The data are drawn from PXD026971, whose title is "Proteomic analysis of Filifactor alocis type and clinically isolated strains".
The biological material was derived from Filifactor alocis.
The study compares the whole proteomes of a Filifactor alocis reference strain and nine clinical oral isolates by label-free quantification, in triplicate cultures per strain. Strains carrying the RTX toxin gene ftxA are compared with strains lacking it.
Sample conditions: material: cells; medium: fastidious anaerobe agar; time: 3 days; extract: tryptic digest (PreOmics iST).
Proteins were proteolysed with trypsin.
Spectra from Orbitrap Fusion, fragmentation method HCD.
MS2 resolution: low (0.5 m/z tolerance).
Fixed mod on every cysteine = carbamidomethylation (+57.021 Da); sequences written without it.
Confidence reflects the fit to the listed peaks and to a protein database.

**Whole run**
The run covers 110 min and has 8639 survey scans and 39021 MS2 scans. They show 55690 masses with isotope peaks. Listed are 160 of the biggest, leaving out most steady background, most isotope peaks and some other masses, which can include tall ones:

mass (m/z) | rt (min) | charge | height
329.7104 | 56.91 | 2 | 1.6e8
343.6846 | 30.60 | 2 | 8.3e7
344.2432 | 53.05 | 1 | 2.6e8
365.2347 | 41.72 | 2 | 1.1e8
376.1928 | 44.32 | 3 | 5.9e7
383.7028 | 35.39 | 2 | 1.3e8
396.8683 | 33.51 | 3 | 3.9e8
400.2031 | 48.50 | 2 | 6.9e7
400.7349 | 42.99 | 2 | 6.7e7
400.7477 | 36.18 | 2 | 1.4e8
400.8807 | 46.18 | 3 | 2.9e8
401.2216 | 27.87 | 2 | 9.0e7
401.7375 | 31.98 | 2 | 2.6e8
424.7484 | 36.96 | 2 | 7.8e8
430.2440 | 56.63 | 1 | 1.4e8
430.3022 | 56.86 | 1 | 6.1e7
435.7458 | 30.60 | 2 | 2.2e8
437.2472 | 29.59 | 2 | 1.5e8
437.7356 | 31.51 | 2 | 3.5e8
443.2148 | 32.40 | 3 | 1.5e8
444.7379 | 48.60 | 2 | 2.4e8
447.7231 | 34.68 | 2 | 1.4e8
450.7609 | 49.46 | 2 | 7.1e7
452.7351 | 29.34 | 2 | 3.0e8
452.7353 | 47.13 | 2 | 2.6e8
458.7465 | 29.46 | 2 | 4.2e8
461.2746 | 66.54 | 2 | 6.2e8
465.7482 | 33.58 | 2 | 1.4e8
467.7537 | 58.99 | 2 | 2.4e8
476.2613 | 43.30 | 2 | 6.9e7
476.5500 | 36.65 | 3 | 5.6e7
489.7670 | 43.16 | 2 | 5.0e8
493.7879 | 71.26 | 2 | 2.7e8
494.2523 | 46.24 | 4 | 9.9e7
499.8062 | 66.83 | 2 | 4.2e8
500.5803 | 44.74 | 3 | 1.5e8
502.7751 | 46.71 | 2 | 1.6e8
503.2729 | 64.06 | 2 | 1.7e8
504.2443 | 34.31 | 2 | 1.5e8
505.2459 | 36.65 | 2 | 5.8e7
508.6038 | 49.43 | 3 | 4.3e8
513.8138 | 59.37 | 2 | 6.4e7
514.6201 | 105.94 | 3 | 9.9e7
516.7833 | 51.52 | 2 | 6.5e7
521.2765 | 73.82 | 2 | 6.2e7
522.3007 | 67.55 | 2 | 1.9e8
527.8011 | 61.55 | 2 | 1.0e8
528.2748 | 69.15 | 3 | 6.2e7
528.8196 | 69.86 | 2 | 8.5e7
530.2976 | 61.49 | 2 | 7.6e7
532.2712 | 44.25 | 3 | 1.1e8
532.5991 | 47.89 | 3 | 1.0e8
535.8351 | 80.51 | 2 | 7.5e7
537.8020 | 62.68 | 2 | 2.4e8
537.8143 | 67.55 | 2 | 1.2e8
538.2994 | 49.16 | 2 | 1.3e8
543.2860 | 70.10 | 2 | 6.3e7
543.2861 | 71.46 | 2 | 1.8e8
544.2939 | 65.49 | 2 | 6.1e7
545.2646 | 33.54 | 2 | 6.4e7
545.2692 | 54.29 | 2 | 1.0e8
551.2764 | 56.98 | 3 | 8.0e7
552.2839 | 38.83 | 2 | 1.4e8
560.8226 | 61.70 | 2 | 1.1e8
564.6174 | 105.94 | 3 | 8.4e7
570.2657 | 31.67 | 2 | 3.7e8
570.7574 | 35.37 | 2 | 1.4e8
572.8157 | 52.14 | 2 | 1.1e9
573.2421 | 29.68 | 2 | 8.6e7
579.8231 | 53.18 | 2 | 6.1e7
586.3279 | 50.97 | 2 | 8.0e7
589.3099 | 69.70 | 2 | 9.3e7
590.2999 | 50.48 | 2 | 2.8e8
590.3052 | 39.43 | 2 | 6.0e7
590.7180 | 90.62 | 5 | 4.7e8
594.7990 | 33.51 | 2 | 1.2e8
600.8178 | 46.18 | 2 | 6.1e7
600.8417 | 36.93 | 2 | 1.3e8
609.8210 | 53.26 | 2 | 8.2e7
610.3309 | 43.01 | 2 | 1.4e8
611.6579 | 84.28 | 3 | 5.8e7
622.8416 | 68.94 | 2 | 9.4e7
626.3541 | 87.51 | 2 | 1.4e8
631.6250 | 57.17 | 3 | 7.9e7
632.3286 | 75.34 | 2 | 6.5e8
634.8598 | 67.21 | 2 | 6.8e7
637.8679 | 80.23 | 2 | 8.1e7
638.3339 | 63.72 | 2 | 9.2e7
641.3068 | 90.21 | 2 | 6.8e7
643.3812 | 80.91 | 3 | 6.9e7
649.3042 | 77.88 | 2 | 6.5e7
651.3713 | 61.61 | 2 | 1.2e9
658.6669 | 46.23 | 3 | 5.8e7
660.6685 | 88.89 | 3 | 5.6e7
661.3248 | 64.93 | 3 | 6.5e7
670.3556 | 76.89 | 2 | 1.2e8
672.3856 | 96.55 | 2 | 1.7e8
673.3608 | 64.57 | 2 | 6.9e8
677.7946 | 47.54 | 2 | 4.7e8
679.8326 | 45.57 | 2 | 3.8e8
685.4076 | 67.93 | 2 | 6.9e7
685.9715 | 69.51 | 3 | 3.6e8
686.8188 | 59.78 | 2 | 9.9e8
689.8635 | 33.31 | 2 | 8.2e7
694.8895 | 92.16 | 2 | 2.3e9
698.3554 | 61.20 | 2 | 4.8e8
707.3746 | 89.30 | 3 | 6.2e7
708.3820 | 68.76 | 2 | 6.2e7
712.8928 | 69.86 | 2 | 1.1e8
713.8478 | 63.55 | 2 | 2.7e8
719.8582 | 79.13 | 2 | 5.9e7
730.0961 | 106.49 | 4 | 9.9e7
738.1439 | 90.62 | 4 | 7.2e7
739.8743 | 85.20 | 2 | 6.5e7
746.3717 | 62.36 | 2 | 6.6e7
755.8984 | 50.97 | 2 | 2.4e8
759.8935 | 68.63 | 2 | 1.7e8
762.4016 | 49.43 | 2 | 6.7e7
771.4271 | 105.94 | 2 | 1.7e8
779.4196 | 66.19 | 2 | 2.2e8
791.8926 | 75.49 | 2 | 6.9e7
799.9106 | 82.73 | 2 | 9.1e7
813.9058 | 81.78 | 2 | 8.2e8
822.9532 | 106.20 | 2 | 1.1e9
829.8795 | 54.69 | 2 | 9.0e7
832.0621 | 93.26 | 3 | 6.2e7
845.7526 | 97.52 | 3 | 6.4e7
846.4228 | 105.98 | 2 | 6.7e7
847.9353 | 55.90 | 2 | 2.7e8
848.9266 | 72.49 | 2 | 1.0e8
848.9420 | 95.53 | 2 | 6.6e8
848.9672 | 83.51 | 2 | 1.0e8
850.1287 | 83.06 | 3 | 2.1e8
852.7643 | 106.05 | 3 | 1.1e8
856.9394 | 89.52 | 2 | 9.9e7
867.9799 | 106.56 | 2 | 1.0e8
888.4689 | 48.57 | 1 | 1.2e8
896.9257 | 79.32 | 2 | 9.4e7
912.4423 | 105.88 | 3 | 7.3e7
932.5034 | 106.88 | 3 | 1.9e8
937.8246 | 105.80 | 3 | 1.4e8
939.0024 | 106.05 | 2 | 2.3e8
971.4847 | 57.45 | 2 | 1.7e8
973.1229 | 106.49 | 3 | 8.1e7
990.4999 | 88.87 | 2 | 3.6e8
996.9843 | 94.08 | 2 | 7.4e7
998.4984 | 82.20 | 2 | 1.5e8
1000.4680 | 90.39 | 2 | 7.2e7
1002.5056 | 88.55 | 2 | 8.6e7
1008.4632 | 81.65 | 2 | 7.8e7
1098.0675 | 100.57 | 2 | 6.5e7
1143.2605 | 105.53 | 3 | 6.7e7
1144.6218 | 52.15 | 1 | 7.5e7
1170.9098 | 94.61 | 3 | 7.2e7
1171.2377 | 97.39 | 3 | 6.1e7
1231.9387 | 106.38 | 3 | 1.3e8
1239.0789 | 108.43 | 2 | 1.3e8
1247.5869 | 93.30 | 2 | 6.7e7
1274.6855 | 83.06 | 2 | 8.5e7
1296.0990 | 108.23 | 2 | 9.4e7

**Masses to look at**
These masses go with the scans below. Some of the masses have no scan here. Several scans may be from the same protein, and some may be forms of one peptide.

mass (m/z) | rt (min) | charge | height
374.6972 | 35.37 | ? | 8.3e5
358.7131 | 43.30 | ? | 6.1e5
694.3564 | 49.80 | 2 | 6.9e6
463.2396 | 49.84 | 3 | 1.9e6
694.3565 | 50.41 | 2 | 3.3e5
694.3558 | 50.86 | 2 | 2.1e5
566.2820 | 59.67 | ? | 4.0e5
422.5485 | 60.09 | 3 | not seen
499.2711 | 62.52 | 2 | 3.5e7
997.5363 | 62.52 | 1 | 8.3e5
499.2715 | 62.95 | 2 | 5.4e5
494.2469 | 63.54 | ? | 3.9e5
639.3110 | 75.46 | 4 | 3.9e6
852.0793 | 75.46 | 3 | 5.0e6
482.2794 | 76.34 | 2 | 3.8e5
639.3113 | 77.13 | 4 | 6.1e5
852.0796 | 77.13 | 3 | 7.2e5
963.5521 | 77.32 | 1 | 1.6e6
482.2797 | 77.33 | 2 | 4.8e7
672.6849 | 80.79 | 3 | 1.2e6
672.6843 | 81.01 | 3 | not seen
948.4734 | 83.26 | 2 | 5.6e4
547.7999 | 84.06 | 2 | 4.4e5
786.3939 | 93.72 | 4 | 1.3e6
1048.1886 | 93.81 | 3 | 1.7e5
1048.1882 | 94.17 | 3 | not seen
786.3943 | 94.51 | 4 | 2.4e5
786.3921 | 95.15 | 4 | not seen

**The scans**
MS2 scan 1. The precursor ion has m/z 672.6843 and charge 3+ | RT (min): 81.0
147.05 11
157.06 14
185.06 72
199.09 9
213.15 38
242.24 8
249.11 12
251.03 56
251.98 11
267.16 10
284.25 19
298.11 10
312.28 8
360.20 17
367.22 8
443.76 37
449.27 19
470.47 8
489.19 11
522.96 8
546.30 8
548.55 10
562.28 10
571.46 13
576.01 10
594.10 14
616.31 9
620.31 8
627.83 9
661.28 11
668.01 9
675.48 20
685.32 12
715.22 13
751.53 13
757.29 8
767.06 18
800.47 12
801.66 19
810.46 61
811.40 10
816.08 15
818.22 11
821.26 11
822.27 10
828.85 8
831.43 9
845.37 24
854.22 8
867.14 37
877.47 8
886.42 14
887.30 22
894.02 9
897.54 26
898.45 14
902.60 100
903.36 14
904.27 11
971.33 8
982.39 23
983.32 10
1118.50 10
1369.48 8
Sequence: LVALSYCNLHGLWENVK (confidence 99%)
Fragment annotation: y1 (147.05), y3 (360.20), y4 (489.19), y5 (675.48), y7 (845.37), y8 (982.39), y9++ (548.55), y11 (1369.48), y11++ (685.32), y12++ (767.06), y13++ (810.46), y14++ (867.14), y15++ (902.60), b2 (213.15), b3 (284.25), b14++ (828.85), b15++ (886.42), a2 (185.06), y8 isotope (983.32)

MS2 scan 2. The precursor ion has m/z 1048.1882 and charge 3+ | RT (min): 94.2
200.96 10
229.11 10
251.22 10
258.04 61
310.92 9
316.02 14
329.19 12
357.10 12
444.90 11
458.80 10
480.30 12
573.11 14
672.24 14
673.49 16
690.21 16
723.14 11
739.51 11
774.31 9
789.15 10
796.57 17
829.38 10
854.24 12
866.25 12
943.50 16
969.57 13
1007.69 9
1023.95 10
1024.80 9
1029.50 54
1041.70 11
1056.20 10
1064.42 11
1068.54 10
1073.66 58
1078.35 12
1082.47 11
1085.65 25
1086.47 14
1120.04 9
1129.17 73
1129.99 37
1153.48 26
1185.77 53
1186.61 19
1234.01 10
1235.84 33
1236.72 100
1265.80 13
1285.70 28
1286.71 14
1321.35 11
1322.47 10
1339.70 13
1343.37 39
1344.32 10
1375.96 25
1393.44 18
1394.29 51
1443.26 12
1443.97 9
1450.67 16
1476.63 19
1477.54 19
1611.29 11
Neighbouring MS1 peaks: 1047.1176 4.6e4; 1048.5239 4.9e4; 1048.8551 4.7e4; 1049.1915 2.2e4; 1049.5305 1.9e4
Sequence: AGEVTDVTLSIGDAISHPNTAEHYIAWFK (confidence 90%)
Fragment annotation: y3 (480.30), y10 (1265.80), y12 (1476.63), y19++ (1085.65), y20++ (1129.17), y21++ (1185.77), y22++ (1235.84), y23++ (1285.70), y24++ (1343.37), y25++ (1393.44), y26++ (1443.26), b3 (258.04), b4 (357.10), b6 (573.11), b7 (672.24), y20-H2O++ (1120.04), b11-H2O (1068.54), y12 isotope (1477.54)

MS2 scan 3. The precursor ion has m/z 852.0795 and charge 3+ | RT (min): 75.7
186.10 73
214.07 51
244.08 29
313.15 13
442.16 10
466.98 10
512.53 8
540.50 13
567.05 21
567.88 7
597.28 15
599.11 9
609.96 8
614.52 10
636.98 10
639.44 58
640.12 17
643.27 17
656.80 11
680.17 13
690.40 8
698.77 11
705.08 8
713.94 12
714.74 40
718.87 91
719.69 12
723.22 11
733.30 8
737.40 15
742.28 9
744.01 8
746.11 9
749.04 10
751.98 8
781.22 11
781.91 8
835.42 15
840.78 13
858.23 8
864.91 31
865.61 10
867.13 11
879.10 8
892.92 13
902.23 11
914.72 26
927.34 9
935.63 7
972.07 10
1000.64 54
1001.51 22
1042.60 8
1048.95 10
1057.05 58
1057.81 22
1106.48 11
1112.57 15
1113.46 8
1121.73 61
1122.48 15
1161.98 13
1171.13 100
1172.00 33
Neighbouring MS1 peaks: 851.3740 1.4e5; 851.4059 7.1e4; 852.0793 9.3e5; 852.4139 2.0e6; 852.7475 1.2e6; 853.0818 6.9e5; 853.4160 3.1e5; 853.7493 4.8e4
Sequence: NVVELGDVHFDSHGEANLFTEPK (confidence 99%)
Fragment annotation: y2 (244.08), y13++ (723.22), y15++ (864.91), y16++ (914.72), y16+++ (609.96), y17++ (972.07), y18++ (1000.64), y19++ (1057.05), y20++ (1121.73), y21++ (1171.13), y21+++ (781.22), b2 (214.07), b3 (313.15), b4 (442.16), y13-H2O++ (713.94), a2 (186.10), a9 (935.63)

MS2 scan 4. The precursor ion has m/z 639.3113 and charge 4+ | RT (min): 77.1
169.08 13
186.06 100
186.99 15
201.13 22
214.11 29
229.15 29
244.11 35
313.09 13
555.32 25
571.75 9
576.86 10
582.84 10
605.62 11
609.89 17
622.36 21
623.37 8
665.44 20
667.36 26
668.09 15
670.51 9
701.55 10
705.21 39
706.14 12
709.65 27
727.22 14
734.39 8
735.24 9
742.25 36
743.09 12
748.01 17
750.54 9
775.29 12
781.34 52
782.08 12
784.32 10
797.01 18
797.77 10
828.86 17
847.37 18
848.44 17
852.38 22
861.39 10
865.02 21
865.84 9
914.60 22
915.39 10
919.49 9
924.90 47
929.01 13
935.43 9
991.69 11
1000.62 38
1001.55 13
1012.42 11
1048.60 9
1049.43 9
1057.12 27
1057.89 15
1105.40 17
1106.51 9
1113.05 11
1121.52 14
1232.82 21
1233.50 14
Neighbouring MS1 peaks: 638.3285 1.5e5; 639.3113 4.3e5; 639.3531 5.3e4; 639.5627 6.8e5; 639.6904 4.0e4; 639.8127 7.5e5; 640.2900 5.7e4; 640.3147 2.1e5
The same neutral mass as scan 3, in a different charge state. The peaks in common include scan 3's b3, y2, y15++, y16++, y18++, y19++, y20++ and y21+++.
Sequence: NVVELGDVHFDSHGEANLFTEPK (confidence 99%)
Fragment annotation: y2 (244.11), y6 (734.39), y8 (919.49), y9 (1048.60), y10 (1105.40), y12++ (665.44), y15++ (865.02), y16++ (914.60), y18++ (1000.62), y19++ (1057.12), y19+++ (705.21), y20++ (1121.52), y21+++ (781.34), b2 (214.11), b3 (313.09), b5 (555.32), b7 (727.22), y20-H2O+++ (742.25), a2 (186.06), y10 isotope (1106.51)

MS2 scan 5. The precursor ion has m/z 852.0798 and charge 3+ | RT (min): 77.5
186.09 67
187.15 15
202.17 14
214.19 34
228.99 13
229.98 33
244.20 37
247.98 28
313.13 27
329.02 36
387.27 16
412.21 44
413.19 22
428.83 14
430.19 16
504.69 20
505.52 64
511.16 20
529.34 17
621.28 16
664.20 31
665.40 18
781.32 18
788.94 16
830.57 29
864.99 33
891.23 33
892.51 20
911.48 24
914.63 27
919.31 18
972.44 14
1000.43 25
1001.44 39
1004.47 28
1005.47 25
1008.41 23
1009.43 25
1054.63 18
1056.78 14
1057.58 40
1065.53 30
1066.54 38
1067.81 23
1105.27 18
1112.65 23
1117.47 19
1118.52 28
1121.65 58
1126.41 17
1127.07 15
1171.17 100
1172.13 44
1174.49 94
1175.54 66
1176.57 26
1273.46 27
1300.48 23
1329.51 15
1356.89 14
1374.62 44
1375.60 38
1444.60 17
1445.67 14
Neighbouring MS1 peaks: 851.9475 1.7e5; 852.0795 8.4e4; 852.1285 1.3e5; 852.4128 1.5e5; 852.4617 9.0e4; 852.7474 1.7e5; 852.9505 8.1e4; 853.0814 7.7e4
The same precursor as scan 3, but 2 min later. The peaks in common include scan 3's y2, y15++, y16++, y17++, y18++, y20++, y21++ and y21+++.
Sequence: NVVELGDVHFDSHGEANLFTEPK (confidence 99%)
Fragment annotation: y2 (244.20), y5 (621.28), y8 (919.31), y12 (1329.51), y13 (1444.60), y15++ (864.99), y16++ (914.63), y17++ (972.44), y18++ (1000.43), y20++ (1121.65), y21++ (1171.17), y21+++ (781.32), b2 (214.19), b3 (313.13), y20-H2O++ (1112.65), a2 (186.09), y13 isotope (1445.67)

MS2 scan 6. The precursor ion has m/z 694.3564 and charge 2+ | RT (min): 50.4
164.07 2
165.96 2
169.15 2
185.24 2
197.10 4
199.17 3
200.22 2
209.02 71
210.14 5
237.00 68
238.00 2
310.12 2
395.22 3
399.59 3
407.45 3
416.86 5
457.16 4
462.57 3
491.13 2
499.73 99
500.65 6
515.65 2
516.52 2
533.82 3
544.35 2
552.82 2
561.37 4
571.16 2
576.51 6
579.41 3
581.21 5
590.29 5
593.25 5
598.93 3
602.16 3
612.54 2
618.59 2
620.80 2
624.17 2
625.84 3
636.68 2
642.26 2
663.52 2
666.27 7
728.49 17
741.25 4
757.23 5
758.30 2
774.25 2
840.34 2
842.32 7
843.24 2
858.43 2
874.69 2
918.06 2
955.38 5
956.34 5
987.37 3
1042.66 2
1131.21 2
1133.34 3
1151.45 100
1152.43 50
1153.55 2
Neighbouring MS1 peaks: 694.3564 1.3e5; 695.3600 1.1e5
Sequence: HVPVITCADTFK (confidence 99%)
Fragment annotation: y3 (395.22), y5 (581.21), y6 (741.25), y7 (842.32), y8 (955.38), y10 (1151.45), y11++ (625.84), b2 (237.00), a2 (209.02), y7 isotope (843.24), y10 isotope (1152.43)

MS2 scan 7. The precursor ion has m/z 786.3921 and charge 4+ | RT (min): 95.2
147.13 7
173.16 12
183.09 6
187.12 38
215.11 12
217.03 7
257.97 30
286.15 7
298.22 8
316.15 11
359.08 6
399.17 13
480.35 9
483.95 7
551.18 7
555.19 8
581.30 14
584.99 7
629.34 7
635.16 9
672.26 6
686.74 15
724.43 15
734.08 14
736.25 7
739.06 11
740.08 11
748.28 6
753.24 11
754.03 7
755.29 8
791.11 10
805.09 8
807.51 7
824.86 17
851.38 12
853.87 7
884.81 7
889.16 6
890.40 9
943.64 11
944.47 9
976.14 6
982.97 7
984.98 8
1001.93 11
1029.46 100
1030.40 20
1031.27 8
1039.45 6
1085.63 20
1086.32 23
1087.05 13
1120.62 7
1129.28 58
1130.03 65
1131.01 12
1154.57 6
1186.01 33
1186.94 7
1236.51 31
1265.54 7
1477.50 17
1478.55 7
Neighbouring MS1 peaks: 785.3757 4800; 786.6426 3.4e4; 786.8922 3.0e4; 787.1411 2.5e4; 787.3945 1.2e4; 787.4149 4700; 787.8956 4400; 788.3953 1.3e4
The same neutral mass as scan 2, at another charge. Recurring here: that scan's b3, b7, y3, y10, y19++, y20++ and y21++.
Sequence: AGEVTDVTLSIGDAISHPNTAEHYIAWFK (confidence 99%)
Fragment annotation: y1 (147.13), y3 (480.35), y4 (551.18), y10 (1265.54), y12++ (739.06), y13++ (807.51), y18++ (1029.46), y19++ (1085.63), y20++ (1129.28), y20+++ (753.24), y21++ (1186.01), y22++ (1236.51), b3 (257.97), b7 (672.26), b11 (1086.32), b6-H2O (555.19), b8-H2O (755.29), y14++ or y23-H2O+++ (851.38)

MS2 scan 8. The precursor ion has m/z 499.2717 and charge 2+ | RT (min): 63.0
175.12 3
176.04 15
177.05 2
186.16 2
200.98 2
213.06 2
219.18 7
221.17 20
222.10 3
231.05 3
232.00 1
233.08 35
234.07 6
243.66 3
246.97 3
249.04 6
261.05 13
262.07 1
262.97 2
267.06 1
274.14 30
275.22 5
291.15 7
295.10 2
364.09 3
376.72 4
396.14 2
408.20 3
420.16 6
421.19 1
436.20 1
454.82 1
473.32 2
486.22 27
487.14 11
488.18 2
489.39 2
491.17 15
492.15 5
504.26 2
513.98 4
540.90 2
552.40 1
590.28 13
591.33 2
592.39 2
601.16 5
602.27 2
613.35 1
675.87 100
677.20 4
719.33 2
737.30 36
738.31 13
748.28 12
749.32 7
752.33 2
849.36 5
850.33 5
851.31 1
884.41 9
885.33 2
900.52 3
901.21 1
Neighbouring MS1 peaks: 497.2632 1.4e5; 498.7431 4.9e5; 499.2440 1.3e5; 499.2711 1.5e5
Sequence: LFFVAEGSK (confidence 99%)
Fragment annotation: y2 (234.07), y3 (291.15), y4 (420.16), y5 (491.17), y6 (590.28), y7 (737.30), y8 (884.41), b2 (261.05), b3 (408.20), y3-NH3 (274.14), y7-H2O (719.33), a2 (233.08), y4 isotope (421.19), y5 isotope (492.15), y6 isotope (591.33), y7 isotope (738.31), y8 isotope (885.33)

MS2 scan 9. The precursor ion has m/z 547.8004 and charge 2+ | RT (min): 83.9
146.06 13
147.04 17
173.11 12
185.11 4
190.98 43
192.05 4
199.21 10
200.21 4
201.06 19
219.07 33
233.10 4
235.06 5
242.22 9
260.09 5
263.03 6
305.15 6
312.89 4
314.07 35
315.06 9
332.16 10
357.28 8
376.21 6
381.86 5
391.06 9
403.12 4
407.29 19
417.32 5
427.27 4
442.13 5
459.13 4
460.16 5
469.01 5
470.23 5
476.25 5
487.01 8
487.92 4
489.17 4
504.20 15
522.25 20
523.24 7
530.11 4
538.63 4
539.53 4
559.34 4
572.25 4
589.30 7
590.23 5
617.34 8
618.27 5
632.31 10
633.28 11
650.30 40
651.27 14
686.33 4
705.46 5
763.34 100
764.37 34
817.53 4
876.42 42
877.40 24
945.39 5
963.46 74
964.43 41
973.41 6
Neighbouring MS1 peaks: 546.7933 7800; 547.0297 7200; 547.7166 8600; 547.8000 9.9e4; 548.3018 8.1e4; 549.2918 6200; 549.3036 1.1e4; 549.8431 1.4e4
Sequence: MSILQDFIK (confidence 99%)
Fragment annotation: y1 (147.04), y2 (260.09), y3 (407.29), y4 (522.25), y5 (650.30), y6 (763.34), y7 (876.42), y8 (963.46), b2 (219.07), b3 (332.16), y2-H2O (242.22), y4-H2O (504.20), y5-H2O (632.31), y5-NH3 (633.28), b2-H2O (201.06), b3-H2O (314.07), b4-H2O (427.27), a2 (190.98), y4 isotope (523.24), y5 isotope (651.27), y6 isotope (764.37), y7 isotope (877.40), y8 isotope (964.43)

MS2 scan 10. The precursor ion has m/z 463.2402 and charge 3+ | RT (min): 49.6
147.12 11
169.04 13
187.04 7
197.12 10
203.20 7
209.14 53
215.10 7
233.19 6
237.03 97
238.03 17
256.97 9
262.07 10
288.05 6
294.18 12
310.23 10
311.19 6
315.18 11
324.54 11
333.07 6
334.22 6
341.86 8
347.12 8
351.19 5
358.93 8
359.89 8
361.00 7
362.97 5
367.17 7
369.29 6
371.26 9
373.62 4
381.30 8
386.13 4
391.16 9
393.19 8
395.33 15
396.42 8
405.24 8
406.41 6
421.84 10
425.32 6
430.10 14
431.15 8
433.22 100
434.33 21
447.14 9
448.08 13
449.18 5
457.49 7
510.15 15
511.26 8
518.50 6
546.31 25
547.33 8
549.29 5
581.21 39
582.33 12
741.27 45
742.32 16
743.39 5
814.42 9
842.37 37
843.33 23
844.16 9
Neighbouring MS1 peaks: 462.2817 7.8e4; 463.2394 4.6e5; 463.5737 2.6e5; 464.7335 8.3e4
The same neutral mass as scan 6, at another charge. Shared peaks include scan 6's b2, y5, y6 and y7.
Sequence: HVPVITCADTFK (confidence 99%)
Fragment annotation: y1 (147.12), y2 (294.18), y4 (510.15), y5 (581.21), y6 (741.27), y6++ (371.26), y7 (842.37), y7++ (421.84), b2 (237.03), b4 (433.22), b5 (546.31), b6-H2O++ (315.18), a2 (209.14), a4 (405.24), y3 or b7-H2O++ (395.33), b4 isotope (434.33), b5 isotope (547.33), y5 isotope (582.33), y6 isotope (742.32), y7 isotope (843.33)

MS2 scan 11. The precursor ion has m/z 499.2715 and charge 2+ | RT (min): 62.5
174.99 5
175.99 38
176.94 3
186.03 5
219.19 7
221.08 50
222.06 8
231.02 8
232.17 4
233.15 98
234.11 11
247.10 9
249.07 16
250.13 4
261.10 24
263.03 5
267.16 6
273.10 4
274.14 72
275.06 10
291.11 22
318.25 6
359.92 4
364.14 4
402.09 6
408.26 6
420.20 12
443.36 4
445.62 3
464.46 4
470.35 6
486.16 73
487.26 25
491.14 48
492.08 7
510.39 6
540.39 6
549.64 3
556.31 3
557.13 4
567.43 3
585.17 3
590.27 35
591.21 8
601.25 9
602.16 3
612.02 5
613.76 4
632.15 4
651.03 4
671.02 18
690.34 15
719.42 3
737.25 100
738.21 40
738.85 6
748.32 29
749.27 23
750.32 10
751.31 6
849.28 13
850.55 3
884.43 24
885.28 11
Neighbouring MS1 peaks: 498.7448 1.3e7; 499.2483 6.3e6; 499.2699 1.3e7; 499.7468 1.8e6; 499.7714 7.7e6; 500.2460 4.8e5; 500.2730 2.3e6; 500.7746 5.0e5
The same precursor as scan 8 and at about the same time. The peaks in common include scan 8's b3, y2, y3, y4, y5, y6, y7 and y8.
Sequence: LFFVAEGSK (confidence 99%)
Fragment annotation: y2 (234.11), y3 (291.11), y4 (420.20), y5 (491.14), y6 (590.27), y7 (737.25), y8 (884.43), b2 (261.10), b3 (408.26), y3-H2O (273.10), y3-NH3 (274.14), y4-H2O (402.09), y7-H2O (719.42), a2 (233.15), y5 isotope (492.08), y6 isotope (591.21), y7 isotope (738.21), y8 isotope (885.28)

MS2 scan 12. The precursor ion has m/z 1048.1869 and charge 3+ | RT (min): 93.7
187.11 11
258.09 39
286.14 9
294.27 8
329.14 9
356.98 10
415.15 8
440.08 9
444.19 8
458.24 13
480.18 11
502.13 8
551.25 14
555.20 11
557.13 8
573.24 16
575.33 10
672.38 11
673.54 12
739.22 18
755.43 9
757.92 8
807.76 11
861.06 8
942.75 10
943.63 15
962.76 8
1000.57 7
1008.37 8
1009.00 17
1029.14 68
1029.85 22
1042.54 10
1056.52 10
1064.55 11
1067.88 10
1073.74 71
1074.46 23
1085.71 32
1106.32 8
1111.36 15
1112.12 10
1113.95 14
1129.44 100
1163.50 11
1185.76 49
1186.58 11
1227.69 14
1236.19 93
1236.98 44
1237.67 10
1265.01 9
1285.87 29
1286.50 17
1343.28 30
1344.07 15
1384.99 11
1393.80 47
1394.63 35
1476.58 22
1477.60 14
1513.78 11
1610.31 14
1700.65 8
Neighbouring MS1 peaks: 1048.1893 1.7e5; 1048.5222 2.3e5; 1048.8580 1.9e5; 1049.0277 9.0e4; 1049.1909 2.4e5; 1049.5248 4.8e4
The same neutral mass as scan 7, in a different charge state. The peaks in common include scan 7's b7, y3, y4, y18++, y19++, y20++, y21++ and y22++.
Sequence: AGEVTDVTLSIGDAISHPNTAEHYIAWFK (confidence 99%)
Fragment annotation: y2 (294.27), y3 (480.18), y4 (551.25), y12 (1476.58), y14 (1700.65), y16++ (942.75), y17++ (1000.57), y18++ (1029.14), y19++ (1085.71), y20++ (1129.44), y21++ (1185.76), y22++ (1236.19), y23++ (1285.87), y24++ (1343.28), y25++ (1393.80), y26+++ (962.76), b3 (258.09), b4 (356.98), b5 (458.24), b6 (573.24), b7 (672.38), b5-H2O (440.08), b6-H2O (555.20), b8-H2O (755.43), a4 (329.14), p-H2O+++ (1042.54), y12 isotope (1477.60)

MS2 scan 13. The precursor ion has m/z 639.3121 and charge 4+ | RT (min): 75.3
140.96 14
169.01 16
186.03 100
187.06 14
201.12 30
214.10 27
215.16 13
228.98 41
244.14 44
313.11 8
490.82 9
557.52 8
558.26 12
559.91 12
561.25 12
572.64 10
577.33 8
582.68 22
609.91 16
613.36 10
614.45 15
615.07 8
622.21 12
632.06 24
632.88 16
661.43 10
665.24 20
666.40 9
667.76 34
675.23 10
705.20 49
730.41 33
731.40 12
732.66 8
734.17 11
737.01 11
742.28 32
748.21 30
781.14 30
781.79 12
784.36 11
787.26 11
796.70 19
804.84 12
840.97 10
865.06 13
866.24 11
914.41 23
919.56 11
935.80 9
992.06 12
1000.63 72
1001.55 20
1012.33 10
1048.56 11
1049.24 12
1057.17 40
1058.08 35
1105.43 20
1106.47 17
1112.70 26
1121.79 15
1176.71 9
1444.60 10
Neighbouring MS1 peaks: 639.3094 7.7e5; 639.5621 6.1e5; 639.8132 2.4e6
Same neutral mass as scan 5, in a different charge state, but 2 min earlier. Recurring here: that scan's y2, y8, y13, y15++, y16++, y18++, y20++ and y21+++.
Sequence: NVVELGDVHFDSHGEANLFTEPK (confidence 99%)
Fragment annotation: y2 (244.14), y6 (734.17), y8 (919.56), y9 (1048.56), y10 (1105.43), y11++ (622.21), y12++ (665.24), y13 (1444.60), y14++ (796.70), y15++ (865.06), y16++ (914.41), y18++ (1000.63), y18+++ (667.76), y19++ (1057.17), y19+++ (705.20), y20++ (1121.79), y20+++ (748.21), y21+++ (781.14), b2 (214.10), b3 (313.11), y20-H2O++ (1112.70), a2 (186.03), y10 isotope (1106.47)

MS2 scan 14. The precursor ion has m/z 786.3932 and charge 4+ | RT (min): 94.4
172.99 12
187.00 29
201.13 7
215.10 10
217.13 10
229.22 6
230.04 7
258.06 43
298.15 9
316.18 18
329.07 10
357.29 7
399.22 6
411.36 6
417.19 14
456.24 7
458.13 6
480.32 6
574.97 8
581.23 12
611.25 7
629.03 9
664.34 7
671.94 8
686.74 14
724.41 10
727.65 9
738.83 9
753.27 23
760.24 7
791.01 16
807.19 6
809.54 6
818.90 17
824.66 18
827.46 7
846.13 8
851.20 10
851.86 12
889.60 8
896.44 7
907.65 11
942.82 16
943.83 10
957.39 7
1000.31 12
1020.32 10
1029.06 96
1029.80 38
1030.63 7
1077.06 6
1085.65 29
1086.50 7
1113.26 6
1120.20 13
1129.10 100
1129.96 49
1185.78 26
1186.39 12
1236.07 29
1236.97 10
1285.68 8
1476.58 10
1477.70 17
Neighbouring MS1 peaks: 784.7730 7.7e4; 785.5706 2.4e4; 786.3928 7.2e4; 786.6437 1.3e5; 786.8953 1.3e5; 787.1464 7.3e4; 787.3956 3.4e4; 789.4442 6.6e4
The same neutral mass as scan 2, at another charge and at about the same time. Shared peaks include that scan's b4, y3, y12, y19++, y20++, y21++, y22++ and y23++.
Sequence: AGEVTDVTLSIGDAISHPNTAEHYIAWFK (confidence 99%)
Fragment annotation: y3 (480.32), y5 (664.34), y6 (827.46), y12 (1476.58), y12++ (738.83), y14++ (851.20), y15++ (907.65), y16++ (942.82), y16+++ (629.03), y17++ (1000.31), y18++ (1029.06), y19++ (1085.65), y19+++ (724.41), y20++ (1129.10), y20+++ (753.27), y21++ (1185.78), y21+++ (791.01), y22++ (1236.07), y22+++ (824.66), y23++ (1285.68), b3 (258.06), b4 (357.29), b5 (458.13), y6-H2O (809.54), y20-H2O++ (1120.20), a3 (230.04)

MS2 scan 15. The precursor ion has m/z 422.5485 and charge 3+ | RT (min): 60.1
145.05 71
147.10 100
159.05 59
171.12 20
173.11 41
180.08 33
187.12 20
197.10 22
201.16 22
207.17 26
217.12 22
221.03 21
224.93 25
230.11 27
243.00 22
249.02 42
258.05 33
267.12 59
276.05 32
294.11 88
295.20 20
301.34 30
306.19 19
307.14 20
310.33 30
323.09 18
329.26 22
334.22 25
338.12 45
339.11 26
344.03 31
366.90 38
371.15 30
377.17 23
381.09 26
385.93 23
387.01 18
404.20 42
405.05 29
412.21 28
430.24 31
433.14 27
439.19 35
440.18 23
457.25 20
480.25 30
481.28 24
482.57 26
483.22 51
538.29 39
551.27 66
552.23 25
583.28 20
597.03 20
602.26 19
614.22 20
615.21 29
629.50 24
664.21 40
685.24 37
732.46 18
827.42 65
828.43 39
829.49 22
Compared with scan 12, the neutral mass is about 1876.92 Da lighter. Recurring here: scan 12's y2, y3 and y4.
Sequence: TAEHYIAWFK (confidence 99%)
Fragment annotation: y1 (147.10), y2 (294.11), y3 (480.25), y4 (551.27), y6 (827.42), y7++ (483.22), y9++ (583.28), b2 (173.11), b4 (439.19), b5 (602.26), a2 (145.05), W immonium (159.05), y4 isotope (552.23), y6 isotope (828.43)

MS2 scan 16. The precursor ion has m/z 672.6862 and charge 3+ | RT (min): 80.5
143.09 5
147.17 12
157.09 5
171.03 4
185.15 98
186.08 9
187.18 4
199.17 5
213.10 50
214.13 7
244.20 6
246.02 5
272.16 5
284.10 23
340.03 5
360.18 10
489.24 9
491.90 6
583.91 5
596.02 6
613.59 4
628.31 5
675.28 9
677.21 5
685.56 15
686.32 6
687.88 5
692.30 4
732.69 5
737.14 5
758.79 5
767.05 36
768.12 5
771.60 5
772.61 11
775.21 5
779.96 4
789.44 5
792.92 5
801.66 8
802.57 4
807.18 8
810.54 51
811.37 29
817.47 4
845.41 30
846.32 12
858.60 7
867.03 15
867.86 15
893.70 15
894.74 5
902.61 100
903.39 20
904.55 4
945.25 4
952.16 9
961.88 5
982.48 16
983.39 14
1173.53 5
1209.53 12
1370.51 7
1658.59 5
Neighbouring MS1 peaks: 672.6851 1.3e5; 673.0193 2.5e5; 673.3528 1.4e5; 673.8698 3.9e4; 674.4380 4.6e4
The same precursor as scan 1 and at about the same time. Shared peaks include that scan's y5, y7, y8, y11++, y12++, y13++, y14++ and y15++.
Sequence: LVALSYCNLHGLWENVK (confidence 99%)
Fragment annotation: y1 (147.17), y2 (246.02), y3 (360.18), y4 (489.24), y5 (675.28), y7 (845.41), y8 (982.48), y8++ (491.90), y10 (1209.53), y11++ (685.56), y12++ (767.05), y13++ (810.54), y14++ (867.03), y15++ (902.61), y16++ (952.16), b2 (213.10), b3 (284.10), b7-H2O (789.44), a2 (185.15), y15-H2O++ or y15-NH3++ (893.70), y7 isotope (846.32)

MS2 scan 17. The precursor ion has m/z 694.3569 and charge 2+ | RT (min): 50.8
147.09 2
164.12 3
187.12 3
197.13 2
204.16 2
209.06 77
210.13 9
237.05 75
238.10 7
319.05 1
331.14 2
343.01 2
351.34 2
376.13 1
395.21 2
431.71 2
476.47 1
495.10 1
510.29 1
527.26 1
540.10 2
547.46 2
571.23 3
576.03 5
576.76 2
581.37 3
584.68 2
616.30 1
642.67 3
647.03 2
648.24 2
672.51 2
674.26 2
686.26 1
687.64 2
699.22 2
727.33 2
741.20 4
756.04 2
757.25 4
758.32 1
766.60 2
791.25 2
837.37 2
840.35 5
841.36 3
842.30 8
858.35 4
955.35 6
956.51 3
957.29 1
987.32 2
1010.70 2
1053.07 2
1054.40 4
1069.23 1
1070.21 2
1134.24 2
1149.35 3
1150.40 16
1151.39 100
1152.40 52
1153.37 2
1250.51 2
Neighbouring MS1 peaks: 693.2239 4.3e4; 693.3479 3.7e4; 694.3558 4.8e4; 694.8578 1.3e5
Same neutral mass as scan 10, in a different charge state. Recurring here: scan 10's b2, y5, y6 and y7.
Sequence: HVPVITCADTFK (confidence 99%)
Fragment annotation: y3 (395.21), y5 (581.37), y6 (741.20), y7 (842.30), y8 (955.35), y9 (1054.40), y10 (1151.39), y11 (1250.51), b2 (237.05), a2 (209.06), y8 isotope (956.51), y10 isotope (1152.40)

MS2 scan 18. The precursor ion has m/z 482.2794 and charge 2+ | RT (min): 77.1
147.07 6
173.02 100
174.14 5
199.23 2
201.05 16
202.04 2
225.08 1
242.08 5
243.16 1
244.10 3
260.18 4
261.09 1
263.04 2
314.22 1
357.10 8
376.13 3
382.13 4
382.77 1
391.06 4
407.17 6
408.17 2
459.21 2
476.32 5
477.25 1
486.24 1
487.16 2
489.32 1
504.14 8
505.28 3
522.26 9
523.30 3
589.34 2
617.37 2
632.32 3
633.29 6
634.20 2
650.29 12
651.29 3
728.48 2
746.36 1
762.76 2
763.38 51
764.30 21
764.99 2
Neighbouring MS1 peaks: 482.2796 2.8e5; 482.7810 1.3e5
Compared with scan 9, the neutral mass is about 131.04 Da lighter. Shared peaks include that scan's y1, y2, y3, y4, y5 and y6. Moved by the same mass: scan 9's b3 to 201.05 (b2 here).
Sequence: SILQDFIK (confidence 99%)
Fragment annotation: y1 (147.07), y2 (260.18), y3 (407.17), y4 (522.26), y5 (650.29), y6 (763.38), y6++ (382.13), b2 (201.05), y2-H2O (242.08), y4-H2O (504.14), y5-H2O (632.32), y5-NH3 (633.29), a2 (173.02), y3 isotope (408.17), y4 isotope (523.30), y5-NH3 isotope (634.20), y5 isotope (651.29), y6 isotope (764.30)

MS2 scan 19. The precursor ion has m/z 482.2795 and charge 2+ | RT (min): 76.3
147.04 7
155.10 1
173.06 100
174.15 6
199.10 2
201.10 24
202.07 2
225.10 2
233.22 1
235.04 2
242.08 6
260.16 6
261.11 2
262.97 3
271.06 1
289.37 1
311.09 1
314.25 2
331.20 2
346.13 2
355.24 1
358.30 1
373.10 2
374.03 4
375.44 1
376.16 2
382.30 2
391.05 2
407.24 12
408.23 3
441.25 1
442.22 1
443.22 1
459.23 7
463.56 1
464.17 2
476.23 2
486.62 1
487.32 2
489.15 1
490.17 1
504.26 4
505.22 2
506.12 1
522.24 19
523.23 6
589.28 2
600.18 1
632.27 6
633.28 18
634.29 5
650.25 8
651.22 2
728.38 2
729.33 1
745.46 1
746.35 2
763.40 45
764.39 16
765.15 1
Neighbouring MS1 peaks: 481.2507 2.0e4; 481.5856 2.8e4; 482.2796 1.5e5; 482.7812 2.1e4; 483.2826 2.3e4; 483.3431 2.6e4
Same precursor as scan 18. Recurring here: scan 18's b2, y1, y2, y3, y4, y5, y6 and y6++.
Sequence: SILQDFIK (confidence 99%)
Fragment annotation: y1 (147.04), y2 (260.16), y3 (407.24), y4 (522.24), y5 (650.25), y6 (763.40), y6++ (382.30), b2 (201.10), y2-H2O (242.08), y4-H2O (504.26), y5-H2O (632.27), y5-NH3 (633.28), a2 (173.06), y3 isotope (408.23), y4 isotope (523.23), y5-NH3 isotope (634.29), y5 isotope (651.22), y6 isotope (764.39)

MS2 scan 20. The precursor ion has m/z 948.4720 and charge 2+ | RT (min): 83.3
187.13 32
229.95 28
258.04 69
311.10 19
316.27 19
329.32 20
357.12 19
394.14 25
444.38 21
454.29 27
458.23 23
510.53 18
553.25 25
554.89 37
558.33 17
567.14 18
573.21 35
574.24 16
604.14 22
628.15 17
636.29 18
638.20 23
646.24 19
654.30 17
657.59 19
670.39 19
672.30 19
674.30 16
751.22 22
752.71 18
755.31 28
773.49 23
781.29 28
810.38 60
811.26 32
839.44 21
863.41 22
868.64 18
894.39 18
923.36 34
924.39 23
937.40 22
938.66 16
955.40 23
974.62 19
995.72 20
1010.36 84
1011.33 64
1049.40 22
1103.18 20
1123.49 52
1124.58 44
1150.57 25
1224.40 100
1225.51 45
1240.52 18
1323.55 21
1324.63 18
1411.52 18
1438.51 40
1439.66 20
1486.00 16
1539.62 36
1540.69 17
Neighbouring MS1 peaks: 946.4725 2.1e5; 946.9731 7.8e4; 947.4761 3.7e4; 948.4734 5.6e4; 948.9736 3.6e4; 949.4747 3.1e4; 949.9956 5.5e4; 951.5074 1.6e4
Relative to scan 12, the neutral mass is about 1246.61 Da lighter. Recurring here: that scan's b3, b4, b5, b6 and b7. Moved by the same mass: scan 12's y14 to 454.29 (y4 here).
Sequence: AGEVTDVTLSIGDAISHPN (confidence 99%)
Fragment annotation: y4 (454.29), y5 (567.14), y6 (638.20), y8 (810.38), y9 (923.36), y10 (1010.36), y11 (1123.49), y12 (1224.40), y13 (1323.55), y14 (1438.51), y15 (1539.62), b3 (258.04), b4 (357.12), b5 (458.23), b6 (573.21), b7 (672.30), b8 (773.49), b7-H2O (654.30), b8-H2O (755.31), b10-H2O (955.40), b13-H2O (1240.52), y2 or a3 (229.95), b6 isotope (574.24), y8 isotope (811.26), y9 isotope (924.39), y10 isotope (1011.33), y11 isotope (1124.58), y12 isotope (1225.51), y13 isotope (1324.63), y14 isotope (1439.66), y15 isotope (1540.69)

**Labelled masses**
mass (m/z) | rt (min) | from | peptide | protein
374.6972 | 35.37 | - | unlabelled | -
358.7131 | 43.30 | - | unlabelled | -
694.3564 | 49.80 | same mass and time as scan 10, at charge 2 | HVPVITCADTFK | Desulfoferrodoxin ferrous iron-binding domain protein (D6GQ21)
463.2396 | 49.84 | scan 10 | HVPVITCADTFK | Desulfoferrodoxin ferrous iron-binding domain protein (D6GQ21)
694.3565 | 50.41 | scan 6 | HVPVITCADTFK | Desulfoferrodoxin ferrous iron-binding domain protein (D6GQ21)
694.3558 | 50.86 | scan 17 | HVPVITCADTFK | Desulfoferrodoxin ferrous iron-binding domain protein (D6GQ21)
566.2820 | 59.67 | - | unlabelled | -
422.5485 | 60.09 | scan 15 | TAEHYIAWFK | Desulfoferrodoxin ferrous iron-binding domain protein (D6GQ21)
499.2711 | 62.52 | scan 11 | LFFVAEGSK | Desulfoferrodoxin ferrous iron-binding domain protein (D6GQ21)
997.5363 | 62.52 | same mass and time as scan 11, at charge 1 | LFFVAEGSK | Desulfoferrodoxin ferrous iron-binding domain protein (D6GQ21)
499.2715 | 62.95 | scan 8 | LFFVAEGSK | Desulfoferrodoxin ferrous iron-binding domain protein (D6GQ21)
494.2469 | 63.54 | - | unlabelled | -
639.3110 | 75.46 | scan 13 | NVVELGDVHFDSHGEANLFTEPK | Desulfoferrodoxin ferrous iron-binding domain protein (D6GQ21)
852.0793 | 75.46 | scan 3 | NVVELGDVHFDSHGEANLFTEPK | Desulfoferrodoxin ferrous iron-binding domain protein (D6GQ21)
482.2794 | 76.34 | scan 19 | SILQDFIK | Desulfoferrodoxin ferrous iron-binding domain protein (D6GQ21)
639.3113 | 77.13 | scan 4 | NVVELGDVHFDSHGEANLFTEPK | Desulfoferrodoxin ferrous iron-binding domain protein (D6GQ21)
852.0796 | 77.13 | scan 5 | NVVELGDVHFDSHGEANLFTEPK | Desulfoferrodoxin ferrous iron-binding domain protein (D6GQ21)
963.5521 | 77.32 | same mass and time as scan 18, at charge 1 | SILQDFIK | Desulfoferrodoxin ferrous iron-binding domain protein (D6GQ21)
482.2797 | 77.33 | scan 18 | SILQDFIK | Desulfoferrodoxin ferrous iron-binding domain protein (D6GQ21)
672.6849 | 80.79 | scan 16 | LVALSYCNLHGLWENVK | Desulfoferrodoxin ferrous iron-binding domain protein (D6GQ21)
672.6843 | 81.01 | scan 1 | LVALSYCNLHGLWENVK | Desulfoferrodoxin ferrous iron-binding domain protein (D6GQ21)
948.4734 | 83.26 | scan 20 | AGEVTDVTLSIGDAISHPN | Desulfoferrodoxin ferrous iron-binding domain protein (D6GQ21)
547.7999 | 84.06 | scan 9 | MSILQDFIK | Desulfoferrodoxin ferrous iron-binding domain protein (D6GQ21)
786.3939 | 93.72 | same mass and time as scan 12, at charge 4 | AGEVTDVTLSIGDAISHPNTAEHYIAWFK | Desulfoferrodoxin ferrous iron-binding domain protein (D6GQ21)
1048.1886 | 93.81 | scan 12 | AGEVTDVTLSIGDAISHPNTAEHYIAWFK | Desulfoferrodoxin ferrous iron-binding domain protein (D6GQ21)
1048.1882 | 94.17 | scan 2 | AGEVTDVTLSIGDAISHPNTAEHYIAWFK | Desulfoferrodoxin ferrous iron-binding domain protein (D6GQ21)
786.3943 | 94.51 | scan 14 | AGEVTDVTLSIGDAISHPNTAEHYIAWFK | Desulfoferrodoxin ferrous iron-binding domain protein (D6GQ21)
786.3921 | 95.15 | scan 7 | AGEVTDVTLSIGDAISHPNTAEHYIAWFK | Desulfoferrodoxin ferrous iron-binding domain protein (D6GQ21)

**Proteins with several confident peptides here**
- Scans 1, 2, 3, 4, 5, 6, 7, 8, 9, 10, 11, 12, 13, 14, 15, 16, 17, 18, 19 and 20: 9 peptides of Desulfoferrodoxin ferrous iron-binding domain protein (HMPREF0389_00796, D6GQ21). These scans cover residues 1-9, 18-90 and 103-119 of its 124 residues.